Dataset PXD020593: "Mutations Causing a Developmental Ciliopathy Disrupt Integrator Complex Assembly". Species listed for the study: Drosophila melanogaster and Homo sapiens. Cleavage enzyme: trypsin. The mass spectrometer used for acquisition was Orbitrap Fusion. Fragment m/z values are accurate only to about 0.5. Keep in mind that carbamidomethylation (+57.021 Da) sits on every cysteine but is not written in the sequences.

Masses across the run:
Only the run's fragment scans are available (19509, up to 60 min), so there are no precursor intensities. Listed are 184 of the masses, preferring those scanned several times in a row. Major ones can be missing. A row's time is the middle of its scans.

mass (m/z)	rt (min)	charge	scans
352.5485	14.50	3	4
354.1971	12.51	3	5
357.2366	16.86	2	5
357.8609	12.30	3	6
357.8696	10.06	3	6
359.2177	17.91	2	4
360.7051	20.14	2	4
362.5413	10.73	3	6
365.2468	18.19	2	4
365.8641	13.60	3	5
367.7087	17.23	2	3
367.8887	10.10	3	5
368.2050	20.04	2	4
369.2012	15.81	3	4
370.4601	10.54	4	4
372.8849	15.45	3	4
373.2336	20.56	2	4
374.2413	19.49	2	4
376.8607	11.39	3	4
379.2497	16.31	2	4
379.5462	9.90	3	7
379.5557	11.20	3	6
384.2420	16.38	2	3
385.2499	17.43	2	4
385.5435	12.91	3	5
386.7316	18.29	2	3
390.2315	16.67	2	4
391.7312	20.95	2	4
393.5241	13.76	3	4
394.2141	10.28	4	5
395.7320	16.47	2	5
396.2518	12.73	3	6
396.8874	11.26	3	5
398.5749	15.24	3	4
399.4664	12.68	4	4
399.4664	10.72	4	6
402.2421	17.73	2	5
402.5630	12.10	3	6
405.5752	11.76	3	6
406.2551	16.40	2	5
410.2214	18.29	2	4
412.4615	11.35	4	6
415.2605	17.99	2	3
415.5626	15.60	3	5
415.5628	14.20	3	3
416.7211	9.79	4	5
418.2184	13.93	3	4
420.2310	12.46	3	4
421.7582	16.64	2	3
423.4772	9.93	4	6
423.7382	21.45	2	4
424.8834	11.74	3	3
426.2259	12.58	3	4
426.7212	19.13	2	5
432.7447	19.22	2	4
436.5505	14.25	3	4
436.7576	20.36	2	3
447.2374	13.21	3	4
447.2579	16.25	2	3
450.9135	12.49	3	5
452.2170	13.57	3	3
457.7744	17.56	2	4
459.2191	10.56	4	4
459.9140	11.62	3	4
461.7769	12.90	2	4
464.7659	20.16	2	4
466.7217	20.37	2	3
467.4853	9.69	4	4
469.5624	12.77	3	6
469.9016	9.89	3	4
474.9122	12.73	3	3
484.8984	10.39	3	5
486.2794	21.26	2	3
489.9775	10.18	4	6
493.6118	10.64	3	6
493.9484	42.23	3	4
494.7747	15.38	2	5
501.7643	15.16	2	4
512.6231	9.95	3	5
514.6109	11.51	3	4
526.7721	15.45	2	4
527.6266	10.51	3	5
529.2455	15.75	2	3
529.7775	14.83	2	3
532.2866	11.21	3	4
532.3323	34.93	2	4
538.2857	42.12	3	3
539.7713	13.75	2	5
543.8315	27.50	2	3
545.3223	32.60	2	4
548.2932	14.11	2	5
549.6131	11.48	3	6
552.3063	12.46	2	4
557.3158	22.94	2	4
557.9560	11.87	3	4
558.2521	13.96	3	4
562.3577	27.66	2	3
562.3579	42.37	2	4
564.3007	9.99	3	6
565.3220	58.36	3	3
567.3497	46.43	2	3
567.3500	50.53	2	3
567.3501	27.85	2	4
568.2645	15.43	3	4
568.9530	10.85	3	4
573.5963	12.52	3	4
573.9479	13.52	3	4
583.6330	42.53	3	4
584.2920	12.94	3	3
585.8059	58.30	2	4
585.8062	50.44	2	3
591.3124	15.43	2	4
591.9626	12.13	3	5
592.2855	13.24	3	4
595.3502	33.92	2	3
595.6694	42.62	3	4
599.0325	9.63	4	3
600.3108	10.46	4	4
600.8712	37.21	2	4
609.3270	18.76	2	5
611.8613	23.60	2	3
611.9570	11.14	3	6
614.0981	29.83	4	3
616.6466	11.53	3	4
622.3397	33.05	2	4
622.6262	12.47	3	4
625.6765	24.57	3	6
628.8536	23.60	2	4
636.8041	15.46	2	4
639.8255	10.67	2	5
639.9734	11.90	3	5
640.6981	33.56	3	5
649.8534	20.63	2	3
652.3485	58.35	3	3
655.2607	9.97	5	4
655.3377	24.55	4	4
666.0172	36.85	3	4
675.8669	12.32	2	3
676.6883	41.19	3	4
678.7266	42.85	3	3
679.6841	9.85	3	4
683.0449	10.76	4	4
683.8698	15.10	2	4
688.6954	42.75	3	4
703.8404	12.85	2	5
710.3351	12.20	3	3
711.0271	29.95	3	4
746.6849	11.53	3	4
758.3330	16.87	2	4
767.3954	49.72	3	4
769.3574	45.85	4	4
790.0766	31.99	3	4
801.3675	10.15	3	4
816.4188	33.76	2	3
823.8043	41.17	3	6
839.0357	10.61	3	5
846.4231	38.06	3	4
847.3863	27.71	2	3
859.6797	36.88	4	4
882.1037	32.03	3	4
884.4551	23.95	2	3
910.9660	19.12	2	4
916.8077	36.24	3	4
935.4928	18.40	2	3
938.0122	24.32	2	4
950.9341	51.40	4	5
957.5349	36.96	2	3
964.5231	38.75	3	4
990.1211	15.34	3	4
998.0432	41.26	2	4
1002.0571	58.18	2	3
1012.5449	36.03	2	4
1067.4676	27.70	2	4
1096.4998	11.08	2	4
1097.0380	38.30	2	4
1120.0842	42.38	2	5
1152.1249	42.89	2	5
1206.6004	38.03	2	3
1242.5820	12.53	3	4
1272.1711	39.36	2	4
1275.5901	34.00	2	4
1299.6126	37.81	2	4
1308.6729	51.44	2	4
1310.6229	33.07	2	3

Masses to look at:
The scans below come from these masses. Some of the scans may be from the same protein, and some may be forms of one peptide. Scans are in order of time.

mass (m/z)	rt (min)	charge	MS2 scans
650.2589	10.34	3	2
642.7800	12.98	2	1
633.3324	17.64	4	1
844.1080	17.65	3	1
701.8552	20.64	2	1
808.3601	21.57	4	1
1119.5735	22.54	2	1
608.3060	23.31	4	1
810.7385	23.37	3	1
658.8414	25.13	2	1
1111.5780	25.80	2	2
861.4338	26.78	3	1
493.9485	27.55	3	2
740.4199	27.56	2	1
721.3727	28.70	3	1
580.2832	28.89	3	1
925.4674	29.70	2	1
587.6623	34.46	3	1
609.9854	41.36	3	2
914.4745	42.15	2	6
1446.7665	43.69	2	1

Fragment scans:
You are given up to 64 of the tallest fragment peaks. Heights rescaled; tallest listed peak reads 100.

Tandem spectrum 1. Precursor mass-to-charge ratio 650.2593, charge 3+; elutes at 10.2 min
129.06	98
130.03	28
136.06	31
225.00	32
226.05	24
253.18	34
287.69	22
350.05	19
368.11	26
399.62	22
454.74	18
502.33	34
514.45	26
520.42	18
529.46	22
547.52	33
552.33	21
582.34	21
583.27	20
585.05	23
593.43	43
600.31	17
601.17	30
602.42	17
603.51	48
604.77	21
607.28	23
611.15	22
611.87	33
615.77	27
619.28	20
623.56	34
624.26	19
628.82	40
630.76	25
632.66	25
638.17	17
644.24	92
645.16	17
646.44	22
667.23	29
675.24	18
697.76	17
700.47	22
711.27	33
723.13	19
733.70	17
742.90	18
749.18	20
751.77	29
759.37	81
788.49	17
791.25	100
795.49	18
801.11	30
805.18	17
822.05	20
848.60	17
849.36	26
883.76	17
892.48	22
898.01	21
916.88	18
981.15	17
Annotation: {"y13 2+": 791.25, "prec-H2O 3+": 644.24, "b5": 593.43, "b2": 253.18, "y9 2+": 547.52, "a2": 225.00, "y5": 667.23, "b3": 368.11, "y4": 552.33, "y12 2+": 742.90, "y6": 795.49}
Best candidate: DHDPQM(ox)DGELKDCCGR
Est. probability: 0.99
Lower-ranked matches: none in contention

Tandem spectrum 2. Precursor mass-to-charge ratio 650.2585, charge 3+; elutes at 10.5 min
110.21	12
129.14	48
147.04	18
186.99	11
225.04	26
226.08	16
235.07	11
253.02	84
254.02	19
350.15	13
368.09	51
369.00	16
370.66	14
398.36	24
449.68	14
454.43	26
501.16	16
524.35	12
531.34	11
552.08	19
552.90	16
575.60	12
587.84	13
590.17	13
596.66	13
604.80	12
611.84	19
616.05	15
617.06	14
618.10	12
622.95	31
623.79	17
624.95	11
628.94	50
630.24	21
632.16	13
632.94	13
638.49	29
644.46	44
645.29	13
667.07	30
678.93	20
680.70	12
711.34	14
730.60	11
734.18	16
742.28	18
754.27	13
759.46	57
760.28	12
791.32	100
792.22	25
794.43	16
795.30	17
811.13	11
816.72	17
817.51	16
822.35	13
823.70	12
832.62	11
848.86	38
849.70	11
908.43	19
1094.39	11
The same precursor as scan 1 and at about the same time. The peaks in common include scan 1's b2, b3, y4, y5, y6 and y13 2+.
Annotation: {"y13 2+": 791.32, "b2": 253.02, "b3": 368.09, "prec-H2O 3+": 644.46, "y14 2+": 848.86, "y5": 667.07, "a2": 225.04, "y11 2+": 678.93, "y4": 552.08, "y7": 908.43, "y6": 795.30, "b3 isotope": 369.00, "b6 2+": 370.66, "y9": 1094.39, "b2-H2O": 235.07}
Best candidate: DHDPQM(ox)DGELKDCCGR
Est. probability: 0.99
Lower-ranked matches: none in contention

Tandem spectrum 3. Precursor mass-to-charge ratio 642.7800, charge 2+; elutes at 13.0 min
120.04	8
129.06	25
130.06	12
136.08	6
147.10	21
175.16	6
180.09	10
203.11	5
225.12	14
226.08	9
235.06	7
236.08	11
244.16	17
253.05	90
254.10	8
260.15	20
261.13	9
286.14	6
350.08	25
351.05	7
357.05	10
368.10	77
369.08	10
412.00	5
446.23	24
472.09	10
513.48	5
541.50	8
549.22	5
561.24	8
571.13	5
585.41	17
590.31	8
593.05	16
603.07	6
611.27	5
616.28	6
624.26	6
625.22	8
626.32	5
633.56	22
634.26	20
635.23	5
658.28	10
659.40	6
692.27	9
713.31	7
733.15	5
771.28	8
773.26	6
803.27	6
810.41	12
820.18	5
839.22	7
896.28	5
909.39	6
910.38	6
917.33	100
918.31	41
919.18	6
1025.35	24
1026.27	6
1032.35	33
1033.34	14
Relative to scan 1, this peptide measures about 664.21 Da lighter. The peaks in common include that scan's b2, b3 and b5.
Annotation: {"y8": 917.33, "b2": 253.05, "b3": 368.10, "y8 isotope": 918.31, "y9": 1032.35, "y1-H2O": 129.06, "b3-H2O": 350.08, "b9": 1025.35, "y4": 446.23, "prec-H2O 2+": 633.56, "y1": 147.10, "y2": 260.15, "y10 2+": 585.41, "b5": 593.05, "a2": 225.12, "y9 isotope": 1033.34, "b2-NH3": 236.08, "b3 isotope": 369.08, "y6": 692.27, "y5": 561.24, "b2-H2O": 235.06, "b7": 839.22, "b9 isotope": 1026.27, "y7-NH3": 803.27, "b8": 896.28}
Best candidate: DHDPQMDGELK
Est. probability: 0.99
Lower-ranked matches: none in contention

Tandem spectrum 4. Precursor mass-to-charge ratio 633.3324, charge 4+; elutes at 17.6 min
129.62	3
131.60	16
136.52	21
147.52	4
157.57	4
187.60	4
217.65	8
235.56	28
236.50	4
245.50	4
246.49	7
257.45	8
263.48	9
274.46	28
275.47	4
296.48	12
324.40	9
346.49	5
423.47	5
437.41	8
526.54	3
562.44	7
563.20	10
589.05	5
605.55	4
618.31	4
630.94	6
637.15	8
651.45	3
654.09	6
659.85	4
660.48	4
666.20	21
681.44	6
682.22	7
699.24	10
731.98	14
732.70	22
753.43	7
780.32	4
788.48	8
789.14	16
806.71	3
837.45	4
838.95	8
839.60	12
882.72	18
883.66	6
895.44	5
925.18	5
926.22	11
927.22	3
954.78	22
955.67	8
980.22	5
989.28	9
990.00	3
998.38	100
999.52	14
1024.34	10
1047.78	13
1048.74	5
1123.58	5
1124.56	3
Annotation: {"y19 2+": 998.38, "y18 2+": 954.78, "y16 2+": 882.72, "y13 2+": 731.98, "y20 2+": 1047.78, "y17 2+": 926.22, "y19-H2O 2+": 989.28, "y15 2+": 838.95, "y14 2+": 788.48, "y10 2+": 562.44, "y12 2+": 681.44, "y10": 1123.58, "y6": 660.48, "y10 isotope": 1124.56}
Best candidate: ICYVSGSSTLTTHPRPINQSALK
Est. probability: 0.99
Lower-ranked matches: none in contention

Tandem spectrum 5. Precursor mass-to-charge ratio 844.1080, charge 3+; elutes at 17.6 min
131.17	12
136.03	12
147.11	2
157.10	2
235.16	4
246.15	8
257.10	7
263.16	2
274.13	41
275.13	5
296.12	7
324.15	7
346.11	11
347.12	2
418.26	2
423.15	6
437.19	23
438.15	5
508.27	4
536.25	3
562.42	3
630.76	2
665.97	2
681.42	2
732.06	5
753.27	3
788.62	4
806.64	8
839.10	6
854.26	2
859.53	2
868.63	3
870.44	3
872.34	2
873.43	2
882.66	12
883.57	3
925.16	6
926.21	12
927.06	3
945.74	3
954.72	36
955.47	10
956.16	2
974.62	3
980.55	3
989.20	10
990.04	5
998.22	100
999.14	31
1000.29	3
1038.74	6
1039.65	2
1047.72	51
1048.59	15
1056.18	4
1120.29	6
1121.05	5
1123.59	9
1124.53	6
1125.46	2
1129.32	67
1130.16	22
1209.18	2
The same neutral mass as scan 4, in a different charge state and at about the same time. Shared peaks include that scan's y13 2+, y14 2+, y15 2+, y16 2+, y17 2+, y18 2+, y19 2+ and y20 2+.
Annotation: {"y19 2+": 998.22, "y21 2+": 1129.32, "y20 2+": 1047.72, "b2": 274.13, "y18 2+": 954.72, "b3": 437.19, "y17 2+": 926.21, "immonium Y": 136.03, "y16 2+": 882.66, "b9": 955.47, "y19-H2O 2+": 989.20, "y10": 1123.59, "a2": 246.15, "y10 isotope": 1124.53, "y15 2+": 839.10, "b3 isotope": 438.15, "y13 2+": 732.06, "y14 2+": 788.62, "y10 2+": 562.42, "b4": 536.25, "y12 2+": 681.42, "y4": 418.26, "y1": 147.11, "b8": 854.26}
Best candidate: ICYVSGSSTLTTHPRPINQSALK
Est. probability: 0.99
Lower-ranked matches: none in contention

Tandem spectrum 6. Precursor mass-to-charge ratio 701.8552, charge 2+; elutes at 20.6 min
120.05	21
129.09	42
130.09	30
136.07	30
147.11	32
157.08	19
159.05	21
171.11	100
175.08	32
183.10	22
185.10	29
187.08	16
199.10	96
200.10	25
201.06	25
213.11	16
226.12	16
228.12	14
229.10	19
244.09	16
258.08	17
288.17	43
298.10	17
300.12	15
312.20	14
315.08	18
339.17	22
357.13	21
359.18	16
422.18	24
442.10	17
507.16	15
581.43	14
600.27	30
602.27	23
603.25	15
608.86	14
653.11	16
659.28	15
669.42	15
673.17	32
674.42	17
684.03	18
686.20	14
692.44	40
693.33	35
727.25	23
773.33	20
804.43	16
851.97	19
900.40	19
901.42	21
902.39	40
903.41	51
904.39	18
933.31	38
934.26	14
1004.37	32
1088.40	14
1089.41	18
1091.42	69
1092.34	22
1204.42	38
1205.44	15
Annotation: {"a2": 171.11, "b2": 199.10, "y9": 1091.42, "y1-H2O": 129.09, "prec-H2O 2+": 692.44, "y7": 933.31, "y10": 1204.42, "y8": 1004.37, "y1": 147.11, "immonium Y": 136.07, "y3": 422.18, "a6": 602.27, "y9 isotope": 1092.34, "immonium F": 120.05, "y6": 773.33, "y2-NH3": 258.08, "y10 isotope": 1205.44, "y5": 686.20, "y7 isotope": 934.26, "b3": 312.20}
Best candidate: VVLSACSTYFQK
Est. probability: 0.99
Lower-ranked matches: none in contention

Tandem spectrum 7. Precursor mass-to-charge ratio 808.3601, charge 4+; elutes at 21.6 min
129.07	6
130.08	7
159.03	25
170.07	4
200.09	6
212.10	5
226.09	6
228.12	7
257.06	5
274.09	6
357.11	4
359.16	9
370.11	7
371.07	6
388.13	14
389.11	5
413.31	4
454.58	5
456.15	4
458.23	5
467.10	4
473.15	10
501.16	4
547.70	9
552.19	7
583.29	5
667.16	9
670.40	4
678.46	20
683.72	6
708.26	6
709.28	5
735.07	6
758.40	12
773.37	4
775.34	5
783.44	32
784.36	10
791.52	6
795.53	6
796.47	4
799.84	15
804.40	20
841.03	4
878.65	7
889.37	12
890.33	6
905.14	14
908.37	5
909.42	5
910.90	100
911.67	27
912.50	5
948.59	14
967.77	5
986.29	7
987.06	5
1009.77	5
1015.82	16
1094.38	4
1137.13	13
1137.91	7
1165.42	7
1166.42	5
Compared with scan 1, the neutral mass is about 1281.66 Da heavier. Recurring here: scan 1's y4, y5 and y9 2+.
Annotation: {"y23 3+": 910.90, "y13 2+": 783.44, "immonium W": 159.03, "y26 3+": 1015.82, "b3": 388.13, "y24 3+": 948.59, "y19 2+": 1137.13, "y19 3+": 758.40, "a4": 473.15, "y5": 667.16, "y9 2+": 547.70, "b3-H2O": 370.11, "y4": 552.19, "b2": 274.09, "y15 2+": 909.42, "b3 isotope": 389.11, "y7": 908.37, "y14 2+": 841.03, "b4": 501.16, "y9": 1094.38}
Best candidate: WSNLPNFVPSRDHDPQMDGELKDCCGR
Est. probability: 0.99
Lower-ranked matches: none in contention

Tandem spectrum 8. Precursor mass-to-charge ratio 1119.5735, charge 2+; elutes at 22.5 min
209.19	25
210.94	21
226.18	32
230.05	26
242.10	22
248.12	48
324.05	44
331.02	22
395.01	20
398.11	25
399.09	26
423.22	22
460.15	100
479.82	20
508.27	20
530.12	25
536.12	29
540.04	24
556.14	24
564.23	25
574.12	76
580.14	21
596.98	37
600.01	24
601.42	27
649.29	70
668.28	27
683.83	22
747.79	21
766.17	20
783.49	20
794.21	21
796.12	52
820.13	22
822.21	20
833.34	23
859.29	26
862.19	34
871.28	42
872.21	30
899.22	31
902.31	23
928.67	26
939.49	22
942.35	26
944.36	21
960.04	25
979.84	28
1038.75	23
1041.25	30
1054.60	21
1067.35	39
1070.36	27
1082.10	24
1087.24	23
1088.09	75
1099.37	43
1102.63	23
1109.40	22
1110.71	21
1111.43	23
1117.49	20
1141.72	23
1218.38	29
Annotation: {"y4": 460.15, "y5": 574.12, "b6": 649.29, "b7": 796.12, "y2": 248.12, "b3": 324.05, "y8": 871.28, "b10": 1067.35, "y8 isotope": 872.21, "b5": 536.12, "y10": 1070.36, "y9": 942.35, "y2-H2O": 230.05, "b2": 209.19, "y5-H2O": 556.14, "b4": 423.22, "prec-H2O 2+": 1110.71, "a4": 395.01, "a5": 508.27}
Best candidate: HADVLIM(ox)TGLTQAPTVNPDTK
Est. probability: 0.99
Lower-ranked matches: none in contention

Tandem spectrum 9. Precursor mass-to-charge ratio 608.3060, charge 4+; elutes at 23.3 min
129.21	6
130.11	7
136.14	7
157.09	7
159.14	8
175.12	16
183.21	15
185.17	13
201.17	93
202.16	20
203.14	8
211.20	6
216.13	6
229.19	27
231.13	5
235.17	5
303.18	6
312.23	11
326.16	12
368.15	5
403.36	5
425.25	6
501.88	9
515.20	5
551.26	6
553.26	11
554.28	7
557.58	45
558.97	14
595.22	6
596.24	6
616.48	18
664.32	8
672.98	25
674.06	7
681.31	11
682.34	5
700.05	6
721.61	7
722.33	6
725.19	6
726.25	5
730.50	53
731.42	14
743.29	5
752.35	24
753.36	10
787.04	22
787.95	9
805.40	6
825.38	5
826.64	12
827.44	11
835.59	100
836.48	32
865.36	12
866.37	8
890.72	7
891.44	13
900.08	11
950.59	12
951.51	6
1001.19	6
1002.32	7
Annotation: {"y14 2+": 835.59, "a2": 201.17, "y12 2+": 730.50, "y14 3+": 557.58, "b2": 229.19, "y11 2+": 672.98, "y6": 752.35, "y13 2+": 787.04, "y10 2+": 616.48, "y1": 175.12, "y9 2+": 558.97, "y7": 865.36, "y14-H2O 2+": 826.64, "y16 2+": 950.59, "y15 2+": 900.08, "y2": 312.23, "y4": 553.26, "y5": 681.31, "y6 isotope": 753.36, "y8 2+": 501.88, "y7 isotope": 866.37, "y3": 425.25, "y17 2+": 1001.19, "y5 isotope": 682.34, "b7-H2O": 743.29}
Best candidate: DLSNTTEPLDIDNHLAQQIHR
Est. probability: 0.99
Lower-ranked matches: none in contention

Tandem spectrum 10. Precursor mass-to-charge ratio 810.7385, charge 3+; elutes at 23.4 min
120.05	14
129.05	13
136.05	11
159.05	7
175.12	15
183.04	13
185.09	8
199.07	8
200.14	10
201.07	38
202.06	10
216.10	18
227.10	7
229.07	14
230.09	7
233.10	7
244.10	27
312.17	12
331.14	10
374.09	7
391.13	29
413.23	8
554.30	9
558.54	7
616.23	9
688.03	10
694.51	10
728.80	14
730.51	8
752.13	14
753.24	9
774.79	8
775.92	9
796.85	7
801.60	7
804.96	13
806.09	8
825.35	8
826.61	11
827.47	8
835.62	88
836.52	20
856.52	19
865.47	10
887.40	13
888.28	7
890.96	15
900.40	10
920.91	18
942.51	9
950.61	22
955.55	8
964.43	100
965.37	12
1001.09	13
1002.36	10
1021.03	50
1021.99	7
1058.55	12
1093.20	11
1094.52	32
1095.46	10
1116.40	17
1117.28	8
The same neutral mass as scan 9, at another charge and at about the same time. Recurring here: scan 9's y6, y7, y10 2+, y12 2+, y14 2+, y15 2+, y16 2+ and y17 2+.
Annotation: {"y14 2+": 835.62, "a2": 201.07, "y16 2+": 950.61, "y9": 1116.40, "y1": 175.12, "b2": 229.07, "y6": 752.13, "y17 2+": 1001.09, "prec-H2O 3+": 804.96, "y2": 312.17, "y15 2+": 900.40, "y7": 865.47, "y8": 1002.36, "y10 2+": 616.23, "y12 2+": 730.51, "y9 isotope": 1117.28}
Best candidate: DLSNTTEPLDIDNHLAQQIHR
Est. probability: 0.99
Lower-ranked matches: none in contention

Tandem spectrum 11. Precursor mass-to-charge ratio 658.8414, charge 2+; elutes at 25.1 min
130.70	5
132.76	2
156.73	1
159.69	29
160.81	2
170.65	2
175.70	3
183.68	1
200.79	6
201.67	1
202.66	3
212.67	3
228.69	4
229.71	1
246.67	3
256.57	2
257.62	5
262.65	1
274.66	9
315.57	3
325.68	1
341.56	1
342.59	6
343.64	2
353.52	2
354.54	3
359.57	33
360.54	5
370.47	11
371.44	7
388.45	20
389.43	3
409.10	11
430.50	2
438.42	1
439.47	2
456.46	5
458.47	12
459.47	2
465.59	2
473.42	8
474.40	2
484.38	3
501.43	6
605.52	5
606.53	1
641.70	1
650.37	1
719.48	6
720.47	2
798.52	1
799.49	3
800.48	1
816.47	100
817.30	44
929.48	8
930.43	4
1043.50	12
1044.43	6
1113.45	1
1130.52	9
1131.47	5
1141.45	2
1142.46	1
Annotation: {"y7": 816.47, "y7 isotope": 817.30, "y3": 359.57, "b3": 388.45, "y9": 1043.50, "y4": 458.47, "b3-H2O": 370.47, "y7 2+": 409.10, "y10": 1130.52, "a4": 473.42, "y8": 929.48, "y6": 719.48, "b4": 501.43, "y9 isotope": 1044.43, "y5": 605.52, "y3 isotope": 360.54, "y10 isotope": 1131.47, "y8 isotope": 930.43, "b4-NH3": 484.38, "y7-NH3": 799.49, "b3 isotope": 389.43, "y6 isotope": 720.47, "y4 isotope": 459.47, "y5 isotope": 606.53, "y7-NH3 isotope": 800.48}
Best candidate: WSNLPNFVPSR
Est. probability: 0.99
Lower-ranked matches: none in contention

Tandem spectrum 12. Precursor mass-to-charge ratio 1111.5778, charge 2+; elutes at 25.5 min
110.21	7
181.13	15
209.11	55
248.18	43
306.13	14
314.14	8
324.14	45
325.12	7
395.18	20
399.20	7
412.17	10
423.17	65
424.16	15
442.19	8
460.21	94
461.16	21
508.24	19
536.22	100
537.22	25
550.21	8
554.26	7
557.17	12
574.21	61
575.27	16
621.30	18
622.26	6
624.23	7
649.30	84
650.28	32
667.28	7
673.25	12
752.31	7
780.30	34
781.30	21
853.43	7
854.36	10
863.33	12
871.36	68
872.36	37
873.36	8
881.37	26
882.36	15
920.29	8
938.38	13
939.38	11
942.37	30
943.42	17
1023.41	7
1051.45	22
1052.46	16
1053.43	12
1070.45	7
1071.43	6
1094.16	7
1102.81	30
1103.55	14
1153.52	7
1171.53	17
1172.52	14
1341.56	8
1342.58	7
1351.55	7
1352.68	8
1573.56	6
Relative to scan 8, this peptide measures about 15.99 Da lighter. Shared peaks include scan 8's b5, b6, y2, y4, y5, y8, y9 and y10. Shifted by that mass: scan 8's b7 to 780.30, b10 to 1051.45.
Annotation: {"b5": 536.22, "y4": 460.21, "b6": 649.30, "y8": 871.36, "b4": 423.17, "y5": 574.21, "b2": 209.11, "b3": 324.14, "y2": 248.18, "y8 isotope": 872.36, "b7": 780.30, "b6 isotope": 650.28, "prec-H2O 2+": 1102.81, "y9": 942.37, "b8": 881.37, "b5 isotope": 537.22, "b10": 1051.45, "y4 isotope": 461.16, "b7 isotope": 781.30, "a4": 395.18, "a5": 508.24, "a6": 621.30, "y9 isotope": 943.42, "y11": 1171.53, "y5 isotope": 575.27, "b8 isotope": 882.36, "a2": 181.13, "b4 isotope": 424.16, "y11 isotope": 1172.52, "b3-H2O": 306.13, "prec-NH3 2+": 1103.55, "b9": 938.38, "y6": 673.25, "y5-NH3": 557.17, "b8-H2O": 863.33, "y8-NH3": 854.36, "y4-H2O": 442.19, "y13": 1341.56, "b9-H2O": 920.29, "a7": 752.31, "y13 isotope": 1342.58, "y11-H2O": 1153.52, "b13-H2O 2+": 667.28, "y10": 1070.45, "a10": 1023.41, "b13": 1351.55, "y10 isotope": 1071.43}
Best candidate: HADVLIMTGLTQAPTVNPDTK
Est. probability: 0.99
Lower-ranked matches: none in contention

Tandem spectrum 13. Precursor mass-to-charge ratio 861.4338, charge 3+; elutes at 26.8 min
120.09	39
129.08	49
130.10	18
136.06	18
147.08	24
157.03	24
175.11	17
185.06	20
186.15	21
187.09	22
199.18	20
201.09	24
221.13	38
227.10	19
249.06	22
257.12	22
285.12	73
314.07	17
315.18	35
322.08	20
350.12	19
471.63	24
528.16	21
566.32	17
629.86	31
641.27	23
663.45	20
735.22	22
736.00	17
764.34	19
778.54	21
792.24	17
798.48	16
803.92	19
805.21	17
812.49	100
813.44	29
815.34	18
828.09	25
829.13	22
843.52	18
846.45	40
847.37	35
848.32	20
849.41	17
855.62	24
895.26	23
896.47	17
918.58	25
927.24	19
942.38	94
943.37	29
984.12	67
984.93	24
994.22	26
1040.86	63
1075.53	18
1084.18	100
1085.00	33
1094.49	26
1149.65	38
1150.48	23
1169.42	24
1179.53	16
Annotation: {"y19 2+": 1084.18, "y8": 942.38, "b3": 285.12, "y17 2+": 984.12, "y18 2+": 1040.86, "a2": 129.08, "y20 2+": 1149.65, "y8 isotope": 943.37, "b20 2+": 1094.49, "prec-H2O 3+": 855.62, "b2": 157.03, "y10": 1169.42, "a3": 257.12, "y12 2+": 735.22, "b14 2+": 764.34, "y16 2+": 927.24, "immonium Y": 136.06, "y1": 175.11, "y13 2+": 792.24}
Best candidate: VGQMSINQAAIHYNLPYSSLYGR
Est. probability: 0.99
Lower-ranked matches: none in contention

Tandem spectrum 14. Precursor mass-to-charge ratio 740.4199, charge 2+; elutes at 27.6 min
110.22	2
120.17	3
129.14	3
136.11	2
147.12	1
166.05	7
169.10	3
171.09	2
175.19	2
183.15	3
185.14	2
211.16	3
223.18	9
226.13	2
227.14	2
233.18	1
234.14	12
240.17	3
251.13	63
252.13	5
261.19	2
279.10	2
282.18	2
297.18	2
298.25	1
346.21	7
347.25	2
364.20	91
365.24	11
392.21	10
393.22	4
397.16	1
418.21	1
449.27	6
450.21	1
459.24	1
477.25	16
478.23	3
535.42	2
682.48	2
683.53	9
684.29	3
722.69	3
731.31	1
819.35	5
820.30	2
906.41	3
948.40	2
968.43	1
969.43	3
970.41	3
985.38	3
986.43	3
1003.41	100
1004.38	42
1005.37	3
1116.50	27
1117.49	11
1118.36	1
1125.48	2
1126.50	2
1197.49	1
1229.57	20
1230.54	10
Annotation: {"y9": 1003.41, "b3": 364.20, "b2": 251.13, "y9 isotope": 1004.38, "y10": 1116.50, "y11": 1229.57, "b4": 477.25, "b2-NH3": 234.14, "y10 isotope": 1117.49, "b3 isotope": 365.24, "y11 isotope": 1230.54, "a2": 223.18, "b3-H2O": 346.21, "a4": 449.27, "y7": 819.35, "b4 isotope": 478.23, "y8": 906.41, "immonium F": 120.17, "y9-NH3": 986.43, "y9-H2O": 985.38, "y1": 175.19, "y7 isotope": 820.30}
Best candidate: LHLLPSPLSEAFR
Est. probability: 0.99
Lower-ranked matches: none in contention

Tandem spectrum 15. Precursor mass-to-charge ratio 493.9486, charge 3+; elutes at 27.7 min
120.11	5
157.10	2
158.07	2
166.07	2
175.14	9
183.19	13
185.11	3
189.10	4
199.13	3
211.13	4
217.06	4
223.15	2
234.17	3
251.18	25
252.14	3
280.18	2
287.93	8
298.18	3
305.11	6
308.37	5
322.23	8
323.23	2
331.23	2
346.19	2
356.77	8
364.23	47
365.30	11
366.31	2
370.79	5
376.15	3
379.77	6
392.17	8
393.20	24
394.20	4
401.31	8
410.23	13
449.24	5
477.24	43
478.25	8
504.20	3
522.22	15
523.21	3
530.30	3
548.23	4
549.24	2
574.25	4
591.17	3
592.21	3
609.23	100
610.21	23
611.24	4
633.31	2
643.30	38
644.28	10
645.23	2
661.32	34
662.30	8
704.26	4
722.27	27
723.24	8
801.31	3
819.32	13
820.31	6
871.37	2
The same neutral mass as scan 14, in a different charge state and at about the same time. Recurring here: that scan's b2, b3, b4, y1 and y7.
Annotation: {"y5": 609.23, "b3": 364.23, "b4": 477.24, "b6": 661.32, "y6": 722.27, "b2": 251.18, "y3": 393.20, "y5 isotope": 610.21, "y4": 522.22, "y7": 819.32, "y7 2+": 410.23, "b3 isotope": 365.30, "y1": 175.14, "b6 isotope": 662.30, "b4 isotope": 478.25, "y6 isotope": 723.24, "b7 2+": 379.77, "y7 isotope": 820.31, "immonium F": 120.11, "y3 isotope": 394.20, "b5": 574.25, "y4 isotope": 523.21, "y3-NH3": 376.15, "y4-H2O": 504.20, "y1-NH3": 158.07, "a2": 223.15, "b3-H2O": 346.19, "y1-H2O": 157.10, "b6 2+": 331.23}
Best candidate: LHLLPSPLSEAFR
Est. probability: 0.99
Lower-ranked matches: none in contention

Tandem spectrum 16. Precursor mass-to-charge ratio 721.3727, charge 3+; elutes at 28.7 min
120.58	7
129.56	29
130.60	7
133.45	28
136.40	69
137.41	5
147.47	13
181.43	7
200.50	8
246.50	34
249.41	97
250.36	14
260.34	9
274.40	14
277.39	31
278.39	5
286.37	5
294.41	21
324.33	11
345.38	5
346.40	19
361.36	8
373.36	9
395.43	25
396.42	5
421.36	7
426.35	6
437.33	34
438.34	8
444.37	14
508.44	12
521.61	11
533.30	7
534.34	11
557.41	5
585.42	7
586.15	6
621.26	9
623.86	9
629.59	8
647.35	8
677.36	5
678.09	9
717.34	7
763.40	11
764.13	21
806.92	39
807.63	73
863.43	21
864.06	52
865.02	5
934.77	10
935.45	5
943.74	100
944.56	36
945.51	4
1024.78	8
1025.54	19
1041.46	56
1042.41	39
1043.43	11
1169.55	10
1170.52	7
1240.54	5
Annotation: {"y16 2+": 943.74, "a2": 249.41, "immonium Y": 136.40, "y8": 1041.46, "y8 isotope": 1042.41, "y14 2+": 806.92, "b3": 437.33, "b2": 277.39, "y3": 395.43, "y15 2+": 863.43, "y2": 294.41, "y1": 147.47, "y4": 508.44, "y8 2+": 521.61, "y16-H2O 2+ or b16 2+": 934.77, "y9": 1169.55, "y10 2+": 621.26, "b3 isotope": 438.34, "y16 3+": 629.59, "y9 2+": 585.42, "y9 isotope": 1170.52, "y3 isotope": 396.42}
Best candidate: LYCLSGDLAKPCYIITFK
Est. probability: 0.99
Lower-ranked matches: none in contention

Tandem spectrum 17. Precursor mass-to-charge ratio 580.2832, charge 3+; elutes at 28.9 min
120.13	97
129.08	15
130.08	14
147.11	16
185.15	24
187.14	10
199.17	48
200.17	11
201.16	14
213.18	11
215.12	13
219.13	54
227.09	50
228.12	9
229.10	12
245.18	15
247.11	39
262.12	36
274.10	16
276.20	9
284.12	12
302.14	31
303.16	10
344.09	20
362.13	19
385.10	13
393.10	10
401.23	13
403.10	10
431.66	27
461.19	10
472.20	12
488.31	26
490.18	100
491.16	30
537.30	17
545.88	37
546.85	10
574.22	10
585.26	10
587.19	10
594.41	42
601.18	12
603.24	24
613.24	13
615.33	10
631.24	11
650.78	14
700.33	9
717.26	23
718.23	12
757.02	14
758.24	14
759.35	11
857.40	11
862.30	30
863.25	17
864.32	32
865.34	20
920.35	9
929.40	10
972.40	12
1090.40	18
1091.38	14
Annotation: {"y4": 490.18, "immonium F": 120.13, "a2": 219.13, "b2": 247.11, "y9 2+": 545.88, "y2": 262.12, "y7": 864.32, "y5 2+": 302.14, "y4 isotope": 491.16, "y5": 603.24, "y6": 717.26, "y7 isotope": 865.34, "y9": 1090.40, "y1": 147.11, "y1-H2O": 129.08, "y9 isotope": 1091.38, "y6 isotope": 718.23, "b2-H2O": 229.10, "y4-H2O": 472.20, "y3": 393.10, "prec-H2O 3+": 574.22, "y5-H2O": 585.26, "b4": 461.19}
Best candidate: VFVDSTPEFNLPMDK
Est. probability: 0.99
Lower-ranked matches: none in contention

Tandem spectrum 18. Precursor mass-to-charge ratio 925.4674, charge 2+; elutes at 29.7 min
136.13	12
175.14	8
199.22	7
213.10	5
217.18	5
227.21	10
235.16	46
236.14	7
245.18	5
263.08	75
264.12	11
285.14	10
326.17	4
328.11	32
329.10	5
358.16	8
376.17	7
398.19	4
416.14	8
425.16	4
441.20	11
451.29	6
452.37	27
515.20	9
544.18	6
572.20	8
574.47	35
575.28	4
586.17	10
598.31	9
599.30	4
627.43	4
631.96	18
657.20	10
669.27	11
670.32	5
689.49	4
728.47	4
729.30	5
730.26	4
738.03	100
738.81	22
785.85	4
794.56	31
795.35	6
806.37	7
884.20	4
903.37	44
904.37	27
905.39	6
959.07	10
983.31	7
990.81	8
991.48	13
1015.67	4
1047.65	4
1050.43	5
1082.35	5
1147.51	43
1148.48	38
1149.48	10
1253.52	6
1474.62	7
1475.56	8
Annotation: {"y12 2+": 738.03, "b2": 263.08, "a2": 235.16, "y7": 903.37, "y9": 1147.51, "y9 isotope": 1148.48, "y9 2+": 574.47, "y13 2+": 794.56, "y7 isotope": 904.37, "y7 2+": 452.37, "y10 2+": 631.96, "immonium Y": 136.13, "y5": 669.27, "y4": 598.31, "y1": 175.14, "b3-H2O": 358.16, "b3": 376.17, "y6": 806.37, "y12": 1474.62, "y3": 451.29, "y5 isotope": 670.32, "b2-H2O": 245.18, "y8": 1050.43, "y11 2+": 689.49, "y4 isotope": 599.30}
Best candidate: VYLPDDPFPHAFYLR
Est. probability: 0.99
Lower-ranked matches: none in contention

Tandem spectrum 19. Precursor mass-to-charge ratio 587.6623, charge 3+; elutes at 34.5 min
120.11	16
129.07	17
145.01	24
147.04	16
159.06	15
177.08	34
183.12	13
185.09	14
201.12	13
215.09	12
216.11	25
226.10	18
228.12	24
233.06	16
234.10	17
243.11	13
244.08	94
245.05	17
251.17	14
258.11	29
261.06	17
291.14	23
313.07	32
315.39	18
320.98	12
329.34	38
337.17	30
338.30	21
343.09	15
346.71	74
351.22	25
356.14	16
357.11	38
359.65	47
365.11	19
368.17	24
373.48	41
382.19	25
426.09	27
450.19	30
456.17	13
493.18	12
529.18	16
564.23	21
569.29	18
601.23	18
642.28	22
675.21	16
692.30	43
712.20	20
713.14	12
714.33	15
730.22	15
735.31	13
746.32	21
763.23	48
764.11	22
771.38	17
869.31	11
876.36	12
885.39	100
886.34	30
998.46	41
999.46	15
Annotation: nothing assigned
Best candidate: unidentified

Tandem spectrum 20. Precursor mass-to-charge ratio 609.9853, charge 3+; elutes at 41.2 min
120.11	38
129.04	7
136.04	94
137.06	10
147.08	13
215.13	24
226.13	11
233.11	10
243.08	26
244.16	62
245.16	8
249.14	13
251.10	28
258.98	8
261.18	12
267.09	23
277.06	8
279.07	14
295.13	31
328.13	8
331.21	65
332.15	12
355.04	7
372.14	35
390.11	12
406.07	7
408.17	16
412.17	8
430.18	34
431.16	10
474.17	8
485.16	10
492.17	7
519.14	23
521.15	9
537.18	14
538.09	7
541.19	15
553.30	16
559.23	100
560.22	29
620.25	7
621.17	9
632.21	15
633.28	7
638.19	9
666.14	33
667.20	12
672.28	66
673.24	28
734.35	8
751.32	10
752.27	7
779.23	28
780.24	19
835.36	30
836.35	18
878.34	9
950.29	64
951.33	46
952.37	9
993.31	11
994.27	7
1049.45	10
Annotation: {"y5": 559.23, "immonium Y": 136.04, "y6": 672.28, "y3": 331.21, "y8": 950.29, "y2": 244.16, "y8 isotope": 951.33, "immonium F": 120.11, "y4": 430.18, "b5": 666.14, "b2": 295.13, "y7": 835.36, "y5 isotope": 560.22, "y6 isotope": 673.24, "b6": 779.23, "b4-H2O": 519.14, "a2": 267.09, "y7 isotope": 836.35, "b3": 408.17, "y5-H2O": 541.19, "b4": 537.18, "y1": 147.08, "b3-H2O or b6 2+": 390.11, "b5 isotope": 667.20, "y2-H2O": 226.13, "b8": 993.31, "y4 isotope": 431.16, "y9": 1049.45, "a6": 751.32, "b7": 878.34, "y4-H2O": 412.17, "b2-H2O": 277.06, "b8 isotope": 994.27, "y1-H2O": 129.04, "b4 isotope": 538.09}
Best candidate: FFLEELVDYIEVSPK
Est. probability: 0.99
Lower-ranked matches: none in contention

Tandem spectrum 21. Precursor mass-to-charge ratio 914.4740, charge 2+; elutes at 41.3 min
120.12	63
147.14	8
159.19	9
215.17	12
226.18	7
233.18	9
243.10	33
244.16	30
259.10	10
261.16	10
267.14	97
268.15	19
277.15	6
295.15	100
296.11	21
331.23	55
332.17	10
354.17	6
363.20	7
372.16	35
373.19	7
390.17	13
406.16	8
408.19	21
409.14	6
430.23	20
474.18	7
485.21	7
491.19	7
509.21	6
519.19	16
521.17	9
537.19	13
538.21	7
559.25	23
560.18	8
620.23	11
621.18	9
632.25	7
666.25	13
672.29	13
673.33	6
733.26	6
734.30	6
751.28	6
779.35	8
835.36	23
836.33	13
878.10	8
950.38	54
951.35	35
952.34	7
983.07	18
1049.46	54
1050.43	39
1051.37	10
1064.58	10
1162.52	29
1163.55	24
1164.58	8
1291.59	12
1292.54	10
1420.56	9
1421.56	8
Same neutral mass as scan 20, at another charge and at about the same time. Recurring here: scan 20's y1, y3, y4, y5, y6, y7, y8 and y9.
Annotation: {"b2": 295.15, "a2": 267.14, "y3": 331.23, "y9": 1049.46, "y8": 950.38, "y9 isotope": 1050.43, "y8 isotope": 951.35, "y10": 1162.52, "y10 isotope": 1163.55, "y7": 835.36, "y5": 559.25, "b3": 408.19, "y4": 430.23, "b4-H2O": 519.19, "b5": 666.25, "y6": 672.29, "b4": 537.19, "y7 isotope": 836.33, "b3-H2O": 390.17, "y11": 1291.59, "y11 isotope": 1292.54, "y12": 1420.56, "b6": 779.35, "y5 isotope": 560.18, "y1": 147.14, "y12 isotope": 1421.56, "y2-H2O": 226.18, "a6": 751.28, "y6 isotope": 673.33, "a4": 509.21, "b2-H2O": 277.15, "b3 isotope": 409.14}
Best candidate: FFLEELVDYIEVSPK
Est. probability: 0.99
Lower-ranked matches: none in contention

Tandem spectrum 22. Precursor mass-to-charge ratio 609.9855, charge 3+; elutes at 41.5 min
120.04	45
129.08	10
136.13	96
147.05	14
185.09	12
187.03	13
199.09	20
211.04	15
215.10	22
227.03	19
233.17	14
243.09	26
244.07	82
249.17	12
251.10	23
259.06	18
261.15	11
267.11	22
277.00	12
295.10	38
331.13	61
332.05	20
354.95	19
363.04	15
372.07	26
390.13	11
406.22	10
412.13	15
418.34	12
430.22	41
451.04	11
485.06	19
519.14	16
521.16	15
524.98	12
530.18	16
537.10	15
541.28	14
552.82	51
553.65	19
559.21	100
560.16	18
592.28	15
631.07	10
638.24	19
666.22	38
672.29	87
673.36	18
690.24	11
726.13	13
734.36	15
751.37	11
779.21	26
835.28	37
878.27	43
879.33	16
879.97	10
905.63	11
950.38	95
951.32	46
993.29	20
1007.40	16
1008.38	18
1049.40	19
The same precursor as scan 20 and at about the same time. Shared peaks include that scan's y2, y3, y4, y5, y6, y7, y8 and y9.
Annotation: {"y5": 559.21, "immonium Y": 136.13, "y8": 950.38, "y6": 672.29, "y2": 244.07, "y3": 331.13, "y8 isotope": 951.32, "immonium F": 120.04, "b7": 878.27, "y4": 430.22, "b2": 295.10, "b5": 666.22, "y7": 835.28, "b6": 779.21, "a2": 267.11, "b8": 993.29, "y9": 1049.40, "y2-NH3": 227.03, "y5 isotope": 560.16, "y6 isotope": 673.36, "b7 isotope": 879.33, "b4-H2O": 519.14, "y4-H2O": 412.13, "b4": 537.10, "y5-H2O": 541.28, "y1": 147.05, "y7 2+": 418.34, "b2-H2O": 277.00, "b3-H2O or b6 2+": 390.13, "y1-H2O": 129.08}
Best candidate: FFLEELVDYIEVSPK
Est. probability: 0.99
Lower-ranked matches: none in contention

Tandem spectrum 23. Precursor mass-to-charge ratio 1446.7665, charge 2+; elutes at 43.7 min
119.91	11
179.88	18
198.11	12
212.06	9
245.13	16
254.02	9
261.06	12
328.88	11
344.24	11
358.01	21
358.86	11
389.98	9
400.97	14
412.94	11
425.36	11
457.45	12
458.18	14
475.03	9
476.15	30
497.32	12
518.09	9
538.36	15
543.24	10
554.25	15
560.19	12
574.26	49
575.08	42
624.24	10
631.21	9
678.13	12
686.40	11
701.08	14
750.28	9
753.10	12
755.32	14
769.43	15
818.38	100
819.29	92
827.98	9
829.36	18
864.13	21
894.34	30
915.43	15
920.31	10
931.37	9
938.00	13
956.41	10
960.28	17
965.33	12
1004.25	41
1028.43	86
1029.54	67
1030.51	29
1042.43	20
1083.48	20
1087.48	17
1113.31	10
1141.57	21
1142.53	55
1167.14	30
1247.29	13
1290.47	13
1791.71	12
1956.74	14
Annotation: {"y7": 818.38, "y9": 1028.43, "y9 isotope": 1029.54, "y5": 574.26, "y10": 1141.57, "y4-NH3": 458.18, "a6": 678.13, "b2": 261.06, "immonium F": 119.91, "b8": 920.31, "b5-H2O": 631.21, "y8": 931.37}
Best candidate: IM(ox)LDCGLTEQTVLNFLPLPFVQSLK
Est. probability: 0.90
Lower-ranked matches: none in contention

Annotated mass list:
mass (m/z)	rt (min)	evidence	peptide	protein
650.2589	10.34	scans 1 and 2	DHDPQM(ox)DGELKDCCGR	IntS9
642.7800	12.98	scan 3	DHDPQMDGELK	IntS9
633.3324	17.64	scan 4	ICYVSGSSTLTTHPRPINQSALK	IntS9
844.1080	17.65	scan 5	ICYVSGSSTLTTHPRPINQSALK	IntS9
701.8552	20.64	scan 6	VVLSACSTYFQK	psq
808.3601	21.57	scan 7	WSNLPNFVPSRDHDPQMDGELKDCCGR	IntS9
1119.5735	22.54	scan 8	HADVLIM(ox)TGLTQAPTVNPDTK	IntS9
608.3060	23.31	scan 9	DLSNTTEPLDIDNHLAQQIHR	psq
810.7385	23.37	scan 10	DLSNTTEPLDIDNHLAQQIHR	psq
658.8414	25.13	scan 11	WSNLPNFVPSR	IntS9
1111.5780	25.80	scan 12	HADVLIMTGLTQAPTVNPDTK	IntS9
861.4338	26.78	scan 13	VGQMSINQAAIHYNLPYSSLYGR	psq
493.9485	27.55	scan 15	LHLLPSPLSEAFR	IntS9
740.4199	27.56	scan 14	LHLLPSPLSEAFR	IntS9
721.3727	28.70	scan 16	LYCLSGDLAKPCYIITFK	IntS9
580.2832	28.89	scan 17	VFVDSTPEFNLPMDK	IntS9
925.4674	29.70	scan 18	VYLPDDPFPHAFYLR	IntS9
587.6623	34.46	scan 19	unassigned	-
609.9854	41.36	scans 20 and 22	FFLEELVDYIEVSPK	IntS9
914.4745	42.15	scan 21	FFLEELVDYIEVSPK	IntS9
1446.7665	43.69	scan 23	IM(ox)LDCGLTEQTVLNFLPLPFVQSLK	IntS9

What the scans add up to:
- Scans 1, 2, 3, 4, 5, 7, 8, 11, 12, 14, 15, 16, 17, 18, 20, 21, 22 and 23: 12 peptides of Integrator complex subunit 9 (IntS9, Q95TS5, Drosophila melanogaster). These scans cover residues 3-20, 24-90, 136-150, 161-173, 233-276 and 354-368 of its 654 residues.
- Scans 6, 9, 10 and 13: 3 peptides of Pipsqueak, isoform O (psq, A0A6M3Q7H0, Drosophila melanogaster). These scans cover residues 51-62, 471-491 and 886-908 of its 1170 residues.